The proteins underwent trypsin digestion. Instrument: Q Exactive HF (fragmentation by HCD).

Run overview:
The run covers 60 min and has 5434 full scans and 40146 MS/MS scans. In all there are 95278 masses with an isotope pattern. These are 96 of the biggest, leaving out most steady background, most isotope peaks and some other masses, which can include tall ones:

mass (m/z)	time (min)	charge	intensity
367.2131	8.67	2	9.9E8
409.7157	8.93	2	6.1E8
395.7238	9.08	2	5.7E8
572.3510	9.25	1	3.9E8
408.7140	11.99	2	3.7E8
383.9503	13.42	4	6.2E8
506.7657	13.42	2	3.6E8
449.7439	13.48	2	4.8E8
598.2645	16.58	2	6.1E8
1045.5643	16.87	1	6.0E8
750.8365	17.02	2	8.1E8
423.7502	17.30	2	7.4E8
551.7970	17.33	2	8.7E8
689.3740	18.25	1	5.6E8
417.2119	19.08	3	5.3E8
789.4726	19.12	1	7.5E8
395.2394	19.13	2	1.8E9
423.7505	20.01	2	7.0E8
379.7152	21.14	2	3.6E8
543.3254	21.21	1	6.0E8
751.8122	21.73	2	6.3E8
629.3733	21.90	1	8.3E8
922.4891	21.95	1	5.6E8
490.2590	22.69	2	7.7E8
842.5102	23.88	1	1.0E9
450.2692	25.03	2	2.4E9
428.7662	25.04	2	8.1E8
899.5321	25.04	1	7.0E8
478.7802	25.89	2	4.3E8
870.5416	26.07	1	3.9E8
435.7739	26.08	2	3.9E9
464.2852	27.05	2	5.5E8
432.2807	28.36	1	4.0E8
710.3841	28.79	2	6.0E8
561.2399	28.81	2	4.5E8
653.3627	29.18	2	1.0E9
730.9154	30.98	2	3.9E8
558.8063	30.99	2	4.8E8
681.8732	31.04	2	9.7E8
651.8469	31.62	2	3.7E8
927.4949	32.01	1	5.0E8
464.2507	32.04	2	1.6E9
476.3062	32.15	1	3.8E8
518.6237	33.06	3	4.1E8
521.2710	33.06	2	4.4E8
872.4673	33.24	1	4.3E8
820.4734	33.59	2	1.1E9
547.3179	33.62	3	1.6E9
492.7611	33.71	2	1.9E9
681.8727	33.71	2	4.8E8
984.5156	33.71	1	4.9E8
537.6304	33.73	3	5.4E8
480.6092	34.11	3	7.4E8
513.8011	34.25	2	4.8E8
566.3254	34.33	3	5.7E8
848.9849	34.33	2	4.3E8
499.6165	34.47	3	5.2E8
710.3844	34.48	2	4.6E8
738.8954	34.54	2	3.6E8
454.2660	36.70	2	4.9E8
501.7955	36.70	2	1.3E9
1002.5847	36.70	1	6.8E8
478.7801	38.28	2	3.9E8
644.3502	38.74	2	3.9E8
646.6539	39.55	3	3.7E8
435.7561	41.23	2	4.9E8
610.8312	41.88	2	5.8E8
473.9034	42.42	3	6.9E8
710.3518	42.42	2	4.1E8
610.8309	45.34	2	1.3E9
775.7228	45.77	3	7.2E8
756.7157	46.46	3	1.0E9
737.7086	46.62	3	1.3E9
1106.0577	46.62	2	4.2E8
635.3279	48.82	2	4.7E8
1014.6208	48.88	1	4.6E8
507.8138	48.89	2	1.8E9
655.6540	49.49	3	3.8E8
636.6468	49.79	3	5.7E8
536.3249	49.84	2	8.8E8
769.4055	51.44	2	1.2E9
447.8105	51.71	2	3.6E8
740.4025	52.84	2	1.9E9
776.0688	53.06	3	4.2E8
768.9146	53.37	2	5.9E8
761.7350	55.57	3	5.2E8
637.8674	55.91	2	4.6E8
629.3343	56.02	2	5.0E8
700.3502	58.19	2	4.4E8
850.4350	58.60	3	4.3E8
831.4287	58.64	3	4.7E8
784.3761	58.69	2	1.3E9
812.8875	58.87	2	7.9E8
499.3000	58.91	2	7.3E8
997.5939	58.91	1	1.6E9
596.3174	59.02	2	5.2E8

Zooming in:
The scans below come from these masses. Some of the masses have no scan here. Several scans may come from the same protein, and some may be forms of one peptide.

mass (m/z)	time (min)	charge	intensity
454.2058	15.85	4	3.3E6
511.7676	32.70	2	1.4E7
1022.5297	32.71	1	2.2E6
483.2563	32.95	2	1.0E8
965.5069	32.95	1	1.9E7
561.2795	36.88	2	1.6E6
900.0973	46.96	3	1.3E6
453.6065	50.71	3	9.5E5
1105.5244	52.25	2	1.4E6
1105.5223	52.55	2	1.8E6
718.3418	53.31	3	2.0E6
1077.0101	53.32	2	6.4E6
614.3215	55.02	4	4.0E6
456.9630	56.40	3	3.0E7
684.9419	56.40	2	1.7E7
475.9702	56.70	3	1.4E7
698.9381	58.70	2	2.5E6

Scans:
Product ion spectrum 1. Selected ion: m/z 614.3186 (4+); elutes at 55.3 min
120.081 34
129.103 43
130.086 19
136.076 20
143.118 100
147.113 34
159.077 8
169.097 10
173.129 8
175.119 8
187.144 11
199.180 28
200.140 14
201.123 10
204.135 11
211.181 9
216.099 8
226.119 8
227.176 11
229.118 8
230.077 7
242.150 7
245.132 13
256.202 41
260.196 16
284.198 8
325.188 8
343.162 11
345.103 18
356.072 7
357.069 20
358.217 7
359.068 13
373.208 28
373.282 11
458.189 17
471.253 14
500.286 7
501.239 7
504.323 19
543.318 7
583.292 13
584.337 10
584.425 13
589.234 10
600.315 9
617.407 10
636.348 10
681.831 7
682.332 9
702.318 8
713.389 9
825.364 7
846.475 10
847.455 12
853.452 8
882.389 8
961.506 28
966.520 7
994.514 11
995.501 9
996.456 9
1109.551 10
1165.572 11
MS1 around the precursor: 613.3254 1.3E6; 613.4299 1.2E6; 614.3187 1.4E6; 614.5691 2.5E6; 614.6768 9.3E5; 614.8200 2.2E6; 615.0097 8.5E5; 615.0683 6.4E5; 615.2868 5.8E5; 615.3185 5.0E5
Best candidate: (+42.01)-SVVPPNRSQTGWPRGVTQFGNK, probability 30%
Fragment assignments:
| m/z | ion |
|---|---|
| 147.113 | y1 |
| 229.118 | b2 |
| 636.348 | b6 |
| 583.292 | b11++ |
| 995.501 | b18++ |
| 129.103 | y1-H2O |
| 130.086 | y1-NH3 |
| 201.123 | a2 |
| 120.081 | imm(F) |

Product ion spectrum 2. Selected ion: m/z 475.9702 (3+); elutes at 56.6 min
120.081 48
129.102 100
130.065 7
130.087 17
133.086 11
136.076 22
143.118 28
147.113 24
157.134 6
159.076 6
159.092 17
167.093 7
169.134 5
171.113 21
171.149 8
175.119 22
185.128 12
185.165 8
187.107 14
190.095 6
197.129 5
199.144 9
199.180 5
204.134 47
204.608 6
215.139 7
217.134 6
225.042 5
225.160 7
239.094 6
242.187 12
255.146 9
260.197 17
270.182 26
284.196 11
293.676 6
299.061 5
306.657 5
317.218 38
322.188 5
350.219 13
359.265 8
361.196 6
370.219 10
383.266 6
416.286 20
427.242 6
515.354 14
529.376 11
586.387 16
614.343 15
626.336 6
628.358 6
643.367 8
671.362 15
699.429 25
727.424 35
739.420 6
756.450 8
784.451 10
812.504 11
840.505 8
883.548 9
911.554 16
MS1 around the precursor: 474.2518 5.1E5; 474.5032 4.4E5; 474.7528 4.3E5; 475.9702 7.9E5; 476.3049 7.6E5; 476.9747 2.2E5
Best candidate: no peptide assigned

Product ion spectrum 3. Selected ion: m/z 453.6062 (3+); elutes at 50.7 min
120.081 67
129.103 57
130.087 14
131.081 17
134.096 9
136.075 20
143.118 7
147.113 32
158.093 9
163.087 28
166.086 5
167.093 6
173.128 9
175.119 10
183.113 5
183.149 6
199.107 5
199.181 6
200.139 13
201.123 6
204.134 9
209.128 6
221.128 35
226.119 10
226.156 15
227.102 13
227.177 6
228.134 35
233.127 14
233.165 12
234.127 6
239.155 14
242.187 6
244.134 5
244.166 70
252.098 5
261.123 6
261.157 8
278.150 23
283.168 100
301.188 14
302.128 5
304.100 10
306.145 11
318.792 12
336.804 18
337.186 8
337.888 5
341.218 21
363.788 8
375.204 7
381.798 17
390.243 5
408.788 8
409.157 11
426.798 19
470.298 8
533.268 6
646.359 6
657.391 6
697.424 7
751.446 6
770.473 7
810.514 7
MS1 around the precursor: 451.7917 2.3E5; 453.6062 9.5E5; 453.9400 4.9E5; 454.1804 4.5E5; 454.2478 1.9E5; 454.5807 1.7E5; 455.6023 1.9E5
Best candidate: TFLNILIKD(+57.02)PK, probability 20% or (+57.02)-TFLNILIKDPK, probability 15%
Fragment assignments, assuming the first:
| m/z | ion |
|---|---|
| 147.113 | y1 |
| 244.166 | y2 |
| 657.391 | y5 |
| 770.473 | y6 |
| 129.103 | y1-H2O |
| 130.087 | y1-NH3 |
| 226.156 | y2-H2O |
| 221.128 | a2 |
| 341.218 | internal LNI |
| 375.204 | internal FLN |
| 120.081 | imm(F) |

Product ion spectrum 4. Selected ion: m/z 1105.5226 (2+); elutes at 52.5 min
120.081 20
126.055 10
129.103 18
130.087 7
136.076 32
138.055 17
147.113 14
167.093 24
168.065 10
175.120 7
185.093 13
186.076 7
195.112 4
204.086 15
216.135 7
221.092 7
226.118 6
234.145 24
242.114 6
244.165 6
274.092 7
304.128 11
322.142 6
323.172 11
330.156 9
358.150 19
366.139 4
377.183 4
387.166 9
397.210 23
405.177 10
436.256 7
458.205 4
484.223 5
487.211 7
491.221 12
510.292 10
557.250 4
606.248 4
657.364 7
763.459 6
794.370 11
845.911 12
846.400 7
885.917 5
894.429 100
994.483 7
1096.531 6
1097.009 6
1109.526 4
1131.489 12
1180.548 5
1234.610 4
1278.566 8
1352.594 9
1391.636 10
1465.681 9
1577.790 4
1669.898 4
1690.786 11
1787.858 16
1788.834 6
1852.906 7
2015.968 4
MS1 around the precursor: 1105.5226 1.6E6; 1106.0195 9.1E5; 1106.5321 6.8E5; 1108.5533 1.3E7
Best candidate: YGTTPPQLD(+57.02)ADSSYFLYSK, probability 90%
Fragment assignments:
| m/z | ion |
|---|---|
| 147.113 | y1 |
| 234.145 | y2 |
| 397.210 | y3 |
| 510.292 | y4 |
| 657.364 | y5 |
| 994.483 | y8 |
| 1109.526 | y9 |
| 1180.548 | y10 |
| 1352.594 | y11 |
| 1465.681 | y12 |
| 1690.786 | y14 |
| 845.911 | y14++ |
| 1787.858 | y15 |
| 894.429 | y15++ |
| 221.092 | b2 |
| 322.142 | b3 |
| 129.103 | y1-H2O |
| 130.087 | y1-NH3 |
| 216.135 | y2-H2O |
| 885.917 | y15-NH3++ |
| 304.128 | b3-H2O |
| 405.177 | b4-H2O |
| 1096.531 | parent-H2O++ |
| 1097.009 | parent-NH3++ |
| 195.112 | internal PP |
| 226.118 | internal PQ |
| 323.172 | internal PPQ |
| 436.256 | internal PPQL |
| 120.081 | imm(F) |
| 136.076 | imm(Y) |

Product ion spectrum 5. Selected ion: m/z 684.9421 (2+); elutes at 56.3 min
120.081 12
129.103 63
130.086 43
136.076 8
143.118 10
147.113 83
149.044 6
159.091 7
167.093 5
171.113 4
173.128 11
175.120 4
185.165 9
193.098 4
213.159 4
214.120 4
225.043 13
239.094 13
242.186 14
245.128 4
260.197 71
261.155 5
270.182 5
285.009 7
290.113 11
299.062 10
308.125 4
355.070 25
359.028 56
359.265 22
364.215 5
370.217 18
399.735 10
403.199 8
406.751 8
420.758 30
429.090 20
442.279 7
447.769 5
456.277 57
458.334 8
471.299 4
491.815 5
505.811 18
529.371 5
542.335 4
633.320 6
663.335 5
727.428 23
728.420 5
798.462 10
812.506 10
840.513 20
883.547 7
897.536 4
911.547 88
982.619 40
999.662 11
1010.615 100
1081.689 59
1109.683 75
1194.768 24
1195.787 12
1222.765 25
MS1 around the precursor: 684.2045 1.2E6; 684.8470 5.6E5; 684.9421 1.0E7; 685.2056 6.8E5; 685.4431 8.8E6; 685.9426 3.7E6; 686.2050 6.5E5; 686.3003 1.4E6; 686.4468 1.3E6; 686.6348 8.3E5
Best candidate: VNRPFLIAVVLK, probability 99%
Fragment assignments:
| m/z | ion |
|---|---|
| 147.113 | y1 |
| 260.197 | y2 |
| 359.265 | y3 |
| 458.334 | y4 |
| 529.371 | y5 |
| 999.662 | y9 |
| 214.120 | b2 |
| 370.217 | b3 |
| 727.428 | b6 |
| 364.215 | b6++ |
| 840.513 | b7 |
| 420.758 | b7++ |
| 911.547 | b8 |
| 456.277 | b8++ |
| 1010.615 | b9 |
| 505.811 | b9++ |
| 1109.683 | b10 |
| 1222.765 | b11 |
| 129.103 | y1-H2O |
| 130.086 | y1-NH3 |
| 242.186 | y2-H2O |
| 491.815 | y9-NH3++ |
| 883.547 | a8 |
| 982.619 | a9 |
| 1081.689 | a10 |
| 1194.768 | a11 |
| 143.118 | internal AV-CO |
| 171.113 | internal AV |
| 185.165 | internal VL-CO |
| 213.159 | internal VL |
| 245.128 | internal PF |
| 270.182 | internal AVV |
| 471.299 | internal PFLI |
| 542.335 | internal PFLIA |
| 120.081 | imm(F) |

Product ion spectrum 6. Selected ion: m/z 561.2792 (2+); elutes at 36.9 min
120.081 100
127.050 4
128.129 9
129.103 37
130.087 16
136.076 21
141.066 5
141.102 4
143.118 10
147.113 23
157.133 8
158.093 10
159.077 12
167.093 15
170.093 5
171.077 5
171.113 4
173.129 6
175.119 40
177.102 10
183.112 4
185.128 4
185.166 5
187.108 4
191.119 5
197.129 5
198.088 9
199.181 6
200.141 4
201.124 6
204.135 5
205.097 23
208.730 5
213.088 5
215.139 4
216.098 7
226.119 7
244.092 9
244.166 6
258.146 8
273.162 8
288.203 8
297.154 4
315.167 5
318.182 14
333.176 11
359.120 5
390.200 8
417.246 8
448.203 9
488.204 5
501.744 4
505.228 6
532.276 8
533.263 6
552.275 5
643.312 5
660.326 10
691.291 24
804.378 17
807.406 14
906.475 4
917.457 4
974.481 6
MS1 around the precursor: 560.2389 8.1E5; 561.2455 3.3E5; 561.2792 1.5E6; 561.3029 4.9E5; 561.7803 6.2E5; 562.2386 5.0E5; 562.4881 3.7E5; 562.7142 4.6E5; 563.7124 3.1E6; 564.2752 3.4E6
Best candidate: FGLLGEDGE(+57.02)K, probability 50% or FGLLGED(+57.02)GEK, probability 15% or FGLLGE(+57.02)DGEK, probability 10%
Fragment assignments, assuming the first:
| m/z | ion |
|---|---|
| 147.113 | y1 |
| 333.176 | y2 |
| 390.200 | y3 |
| 505.228 | y4 |
| 691.291 | y6 |
| 804.378 | y7 |
| 917.457 | y8 |
| 974.481 | y9 |
| 205.097 | b2 |
| 318.182 | b3 |
| 129.103 | y1-H2O |
| 130.087 | y1-NH3 |
| 315.167 | y2-H2O |
| 488.204 | y4-NH3 |
| 177.102 | a2 |
| 552.275 | parent-H2O++ |
| 143.118 | internal GL-CO |
| 171.113 | internal GL |
| 216.098 | internal GE(+57.02)-CO |
| 244.092 | internal GE(+57.02) |
| 359.120 | internal DGE(+57.02) |
| 120.081 | imm(F) |

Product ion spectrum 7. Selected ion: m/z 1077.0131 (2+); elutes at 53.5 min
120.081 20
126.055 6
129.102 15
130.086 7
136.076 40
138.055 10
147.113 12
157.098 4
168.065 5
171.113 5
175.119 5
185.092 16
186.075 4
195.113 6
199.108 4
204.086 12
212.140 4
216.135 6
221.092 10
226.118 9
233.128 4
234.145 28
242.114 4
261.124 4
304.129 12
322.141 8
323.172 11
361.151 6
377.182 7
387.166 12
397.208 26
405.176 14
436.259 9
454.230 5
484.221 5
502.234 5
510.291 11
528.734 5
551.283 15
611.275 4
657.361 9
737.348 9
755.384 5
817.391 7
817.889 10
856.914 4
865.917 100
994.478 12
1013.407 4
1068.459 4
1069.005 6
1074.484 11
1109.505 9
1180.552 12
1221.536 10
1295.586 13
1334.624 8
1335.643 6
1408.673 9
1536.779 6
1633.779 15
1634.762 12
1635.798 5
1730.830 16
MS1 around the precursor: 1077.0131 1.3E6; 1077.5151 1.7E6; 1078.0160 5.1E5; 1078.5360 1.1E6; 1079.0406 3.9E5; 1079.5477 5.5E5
Against scan 4, the neutral mass is about 57.02 Da lighter. Shared peaks include that scan's b2, b3, y1, y2, y3, y4, y5 and y10. Moved by the same mass, divided by the ion's charge: scan 4's y11 to 1295.586, y12 to 1408.673, y14 to 1633.779, y14++ to 817.391, y15 to 1730.830.
Best candidate: YGTTPPQLDADSSYFLYSK, probability 99%
Fragment assignments:
| m/z | ion |
|---|---|
| 147.113 | y1 |
| 234.145 | y2 |
| 397.208 | y3 |
| 510.291 | y4 |
| 657.361 | y5 |
| 1180.552 | y10 |
| 1295.586 | y11 |
| 1408.673 | y12 |
| 1633.779 | y14 |
| 817.391 | y14++ |
| 1730.830 | y15 |
| 865.917 | y15++ |
| 221.092 | b2 |
| 322.141 | b3 |
| 129.102 | y1-H2O |
| 130.086 | y1-NH3 |
| 216.135 | y2-H2O |
| 856.914 | y15-H2O++ |
| 304.129 | b3-H2O |
| 405.176 | b4-H2O |
| 502.234 | b5-H2O |
| 171.113 | internal TP-CO |
| 195.113 | internal PP |
| 199.108 | internal TP |
| 226.118 | internal PQ |
| 323.172 | internal PPQ |
| 454.230 | internal PQLD |
| 551.283 | internal PPQLD |
| 120.081 | imm(F) |
| 136.076 | imm(Y) |
| 817.889 | y14++ isotope |

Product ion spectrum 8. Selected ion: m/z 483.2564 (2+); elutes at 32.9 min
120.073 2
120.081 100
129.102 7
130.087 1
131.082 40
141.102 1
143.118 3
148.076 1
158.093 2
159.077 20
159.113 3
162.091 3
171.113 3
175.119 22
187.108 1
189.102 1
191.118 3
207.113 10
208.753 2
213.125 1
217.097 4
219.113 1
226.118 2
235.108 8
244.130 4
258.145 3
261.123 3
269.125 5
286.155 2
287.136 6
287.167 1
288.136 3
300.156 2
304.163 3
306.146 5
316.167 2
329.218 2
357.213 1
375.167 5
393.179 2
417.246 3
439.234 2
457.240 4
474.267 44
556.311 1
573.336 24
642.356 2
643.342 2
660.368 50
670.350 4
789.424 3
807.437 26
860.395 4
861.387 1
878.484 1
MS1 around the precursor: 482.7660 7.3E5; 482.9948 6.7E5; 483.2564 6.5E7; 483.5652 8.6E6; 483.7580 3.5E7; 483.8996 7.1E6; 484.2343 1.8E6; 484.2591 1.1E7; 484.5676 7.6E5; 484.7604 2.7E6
Best candidate: SAFSVGLER, probability 99%
Fragment assignments:
| m/z | ion |
|---|---|
| 175.119 | y1 |
| 304.163 | y2 |
| 417.246 | y3 |
| 474.267 | y4 |
| 573.336 | y5 |
| 660.368 | y6 |
| 807.437 | y7 |
| 159.077 | b2 |
| 306.146 | b3 |
| 393.179 | b4 |
| 158.093 | y1-NH3 |
| 286.155 | y2-H2O |
| 287.136 | y2-NH3 |
| 457.240 | y4-NH3 |
| 556.311 | y5-NH3 |
| 642.356 | y6-H2O |
| 643.342 | y6-NH3 |
| 789.424 | y7-H2O |
| 288.136 | b3-H2O |
| 375.167 | b4-H2O |
| 131.082 | a2 |
| 143.118 | internal GL-CO |
| 159.113 | internal SV-CO |
| 171.113 | internal GL |
| 187.108 | internal SV |
| 191.118 | internal AF-CO |
| 207.113 | internal FS-CO |
| 217.097 | internal FS-H2O |
| 219.113 | internal AF |
| 226.118 | internal SVG-H2O |
| 235.108 | internal FS |
| 244.130 | internal SVG |
| 300.156 | internal GLE |
| 357.213 | internal SVGL |
| 120.081 | imm(F) |

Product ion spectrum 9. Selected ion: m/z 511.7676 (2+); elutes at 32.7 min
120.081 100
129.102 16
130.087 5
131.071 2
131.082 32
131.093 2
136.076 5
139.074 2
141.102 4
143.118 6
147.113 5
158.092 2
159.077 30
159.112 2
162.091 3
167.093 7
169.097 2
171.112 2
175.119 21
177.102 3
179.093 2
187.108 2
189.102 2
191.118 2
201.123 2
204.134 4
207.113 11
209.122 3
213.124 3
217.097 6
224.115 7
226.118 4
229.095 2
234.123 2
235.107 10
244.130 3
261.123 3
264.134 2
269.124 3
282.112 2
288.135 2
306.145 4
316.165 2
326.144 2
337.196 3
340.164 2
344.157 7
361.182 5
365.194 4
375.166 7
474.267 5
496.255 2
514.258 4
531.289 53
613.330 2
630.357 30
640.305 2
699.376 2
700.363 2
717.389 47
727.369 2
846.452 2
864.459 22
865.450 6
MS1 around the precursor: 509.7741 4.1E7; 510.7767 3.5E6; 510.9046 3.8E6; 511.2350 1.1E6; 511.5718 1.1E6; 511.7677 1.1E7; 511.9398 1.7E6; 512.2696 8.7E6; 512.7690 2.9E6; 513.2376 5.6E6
Against scan 8, this peptide measures about 57.02 Da heavier. The peaks in common include that scan's b2, b3 and y1. Moved by the same mass: scan 8's y2 to 361.182, y3 to 474.267, y4 to 531.289, y5 to 630.357, y6 to 717.389.
Best candidate: SAFSVGLE(+57.02)R, probability 90%
Fragment assignments:
| m/z | ion |
|---|---|
| 175.119 | y1 |
| 361.182 | y2 |
| 474.267 | y3 |
| 531.289 | y4 |
| 630.357 | y5 |
| 717.389 | y6 |
| 864.459 | y7 |
| 159.077 | b2 |
| 306.145 | b3 |
| 158.092 | y1-NH3 |
| 344.157 | y2-NH3 |
| 514.258 | y4-NH3 |
| 613.330 | y5-NH3 |
| 699.376 | y6-H2O |
| 700.363 | y6-NH3 |
| 846.452 | y7-H2O |
| 288.135 | b3-H2O |
| 375.166 | b4-H2O |
| 131.082 | a2 |
| 143.118 | internal GL-CO |
| 159.112 | internal SV-CO |
| 169.097 | internal SV-H2O |
| 171.112 | internal GL |
| 187.108 | internal SV |
| 207.113 | internal FS-CO |
| 217.097 | internal FS-H2O |
| 226.118 | internal SVG-H2O |
| 235.107 | internal FS |
| 244.130 | internal SVG |
| 120.081 | imm(F) |

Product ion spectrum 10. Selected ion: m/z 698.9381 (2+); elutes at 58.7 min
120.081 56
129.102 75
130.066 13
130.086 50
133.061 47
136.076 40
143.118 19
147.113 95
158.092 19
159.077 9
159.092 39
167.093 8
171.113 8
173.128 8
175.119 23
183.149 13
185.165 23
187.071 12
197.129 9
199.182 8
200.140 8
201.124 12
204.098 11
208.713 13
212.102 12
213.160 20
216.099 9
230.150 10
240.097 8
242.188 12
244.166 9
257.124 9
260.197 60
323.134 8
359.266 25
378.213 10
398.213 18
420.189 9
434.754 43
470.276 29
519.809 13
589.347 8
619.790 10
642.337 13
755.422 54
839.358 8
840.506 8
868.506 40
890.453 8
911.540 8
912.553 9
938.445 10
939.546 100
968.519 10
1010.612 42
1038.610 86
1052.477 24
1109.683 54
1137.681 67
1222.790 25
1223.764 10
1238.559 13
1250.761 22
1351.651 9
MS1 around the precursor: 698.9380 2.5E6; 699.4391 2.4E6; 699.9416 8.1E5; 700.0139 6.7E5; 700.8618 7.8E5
Best candidate: (+27.99)-VNRPFLIAVVLK, probability 40%
Fragment assignments:
| m/z | ion |
|---|---|
| 147.113 | y1 |
| 260.197 | y2 |
| 359.266 | y3 |
| 398.213 | b3 |
| 642.337 | b5 |
| 755.422 | b6 |
| 378.213 | b6++ |
| 868.506 | b7 |
| 434.754 | b7++ |
| 939.546 | b8 |
| 470.276 | b8++ |
| 1038.610 | b9 |
| 519.809 | b9++ |
| 1137.681 | b10 |
| 1250.761 | b11 |
| 129.102 | y1-H2O |
| 130.086 | y1-NH3 |
| 242.188 | y2-H2O |
| 840.506 | a7 |
| 1010.612 | a9 |
| 1109.683 | a10 |
| 143.118 | internal AV-CO |
| 171.113 | internal AV |
| 185.165 | internal VL-CO |
| 213.160 | internal VL |
| 120.081 | imm(F) |

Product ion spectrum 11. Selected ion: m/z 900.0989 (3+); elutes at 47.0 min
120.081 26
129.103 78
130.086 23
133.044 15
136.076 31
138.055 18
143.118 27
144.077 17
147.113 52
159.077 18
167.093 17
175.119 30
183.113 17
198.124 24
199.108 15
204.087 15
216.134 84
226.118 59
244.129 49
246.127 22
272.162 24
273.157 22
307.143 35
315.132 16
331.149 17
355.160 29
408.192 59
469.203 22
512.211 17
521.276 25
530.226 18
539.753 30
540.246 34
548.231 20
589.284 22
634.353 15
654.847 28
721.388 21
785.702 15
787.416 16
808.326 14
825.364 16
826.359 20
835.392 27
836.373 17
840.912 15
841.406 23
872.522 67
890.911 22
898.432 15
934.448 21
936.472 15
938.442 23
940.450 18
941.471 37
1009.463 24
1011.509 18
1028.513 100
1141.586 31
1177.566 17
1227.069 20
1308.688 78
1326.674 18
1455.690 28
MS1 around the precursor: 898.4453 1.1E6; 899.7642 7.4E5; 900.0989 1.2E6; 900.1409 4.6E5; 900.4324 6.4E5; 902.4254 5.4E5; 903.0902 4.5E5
Best candidate: TSQSGSPSSPTPQENAISGYSLLTC(+57.02)K selected as M+1, probability 98%
Fragment assignments:
| m/z | ion |
|---|---|
| 147.113 | y1 |
| 307.143 | y2 |
| 408.192 | y3 |
| 521.276 | y4 |
| 634.353 | y5 |
| 721.388 | y6 |
| 941.471 | y8 |
| 1028.513 | y9 |
| 1141.586 | y10 |
| 1326.674 | y12 |
| 1455.690 | y13 |
| 840.912 | y15++ |
| 548.231 | b6 |
| 129.103 | y1-H2O |
| 130.086 | y1-NH3 |
| 654.847 | y12-H2O++ |
| 530.226 | b6-H2O |
| 272.162 | internal AIS |
| 315.132 | internal ENA |
| 355.160 | internal PQE |
| 469.203 | internal PQEN |
| 133.044 | imm(C(cam)) |
| 136.076 | imm(Y) |

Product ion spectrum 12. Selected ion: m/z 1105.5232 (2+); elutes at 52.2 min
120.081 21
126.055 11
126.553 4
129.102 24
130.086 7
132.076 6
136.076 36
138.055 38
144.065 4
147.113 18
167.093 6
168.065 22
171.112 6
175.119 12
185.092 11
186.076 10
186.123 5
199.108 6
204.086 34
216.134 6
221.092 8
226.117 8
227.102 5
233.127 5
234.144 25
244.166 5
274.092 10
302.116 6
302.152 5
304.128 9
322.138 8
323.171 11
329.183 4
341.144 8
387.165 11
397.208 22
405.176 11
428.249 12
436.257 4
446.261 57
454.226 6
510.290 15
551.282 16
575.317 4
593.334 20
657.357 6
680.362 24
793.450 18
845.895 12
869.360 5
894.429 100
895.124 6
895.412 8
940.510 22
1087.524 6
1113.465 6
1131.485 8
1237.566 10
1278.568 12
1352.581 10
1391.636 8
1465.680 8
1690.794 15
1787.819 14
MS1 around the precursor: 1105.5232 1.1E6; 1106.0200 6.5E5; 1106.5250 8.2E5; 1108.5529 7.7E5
The same precursor as scan 4 and at about the same time. A modification may sit on another residue here, which would move the fragments between the two sites. The peaks in common include scan 4's y3, y4, y5, y11, y12, y14, y14++ and y15++.
Best candidate: YGTTPPQLDAD(+57.02)SSYFLYSK, probability 65%
Fragment assignments:
| m/z | ion |
|---|---|
| 147.113 | y1 |
| 234.144 | y2 |
| 397.208 | y3 |
| 510.290 | y4 |
| 657.357 | y5 |
| 1237.566 | y10 |
| 1352.581 | y11 |
| 1465.680 | y12 |
| 1690.794 | y14 |
| 845.895 | y14++ |
| 1787.819 | y15 |
| 894.429 | y15++ |
| 221.092 | b2 |
| 322.138 | b3 |
| 129.102 | y1-H2O |
| 130.086 | y1-NH3 |
| 216.134 | y2-H2O |
| 304.128 | b3-H2O |
| 405.176 | b4-H2O |
| 171.112 | internal TP-CO |
| 199.108 | internal TP |
| 226.117 | internal PQ |
| 323.171 | internal PPQ |
| 436.257 | internal PPQL |
| 454.226 | internal PQLD |
| 551.282 | internal PPQLD |
| 120.081 | imm(F) |
| 136.076 | imm(Y) |

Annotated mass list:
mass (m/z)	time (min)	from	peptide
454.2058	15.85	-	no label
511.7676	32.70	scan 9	SAFSVGLE(+57.02)R
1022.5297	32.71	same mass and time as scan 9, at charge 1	SAFSVGLE(+57.02)R
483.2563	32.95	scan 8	SAFSVGLER
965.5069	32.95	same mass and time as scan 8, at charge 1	SAFSVGLER
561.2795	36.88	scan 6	FGLLGEDGE(+57.02)K (uncertain)
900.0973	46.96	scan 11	TSQSGSPSSPTPQENAISGYSLLTC(+57.02)K selected as M+1
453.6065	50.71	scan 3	TFLNILIKD(+57.02)PK (only a guess)
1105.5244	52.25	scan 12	YGTTPPQLDAD(+57.02)SSYFLYSK (uncertain)
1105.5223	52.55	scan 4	YGTTPPQLD(+57.02)ADSSYFLYSK
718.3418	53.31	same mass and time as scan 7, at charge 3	YGTTPPQLDADSSYFLYSK
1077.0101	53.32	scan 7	YGTTPPQLDADSSYFLYSK
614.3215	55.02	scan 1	(+42.01)-SVVPPNRSQTGWPRGVTQFGNK (only a guess)
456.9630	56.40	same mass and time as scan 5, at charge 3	VNRPFLIAVVLK
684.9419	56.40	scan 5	VNRPFLIAVVLK
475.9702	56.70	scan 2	no label
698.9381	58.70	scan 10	(+27.99)-VNRPFLIAVVLK (only a guess)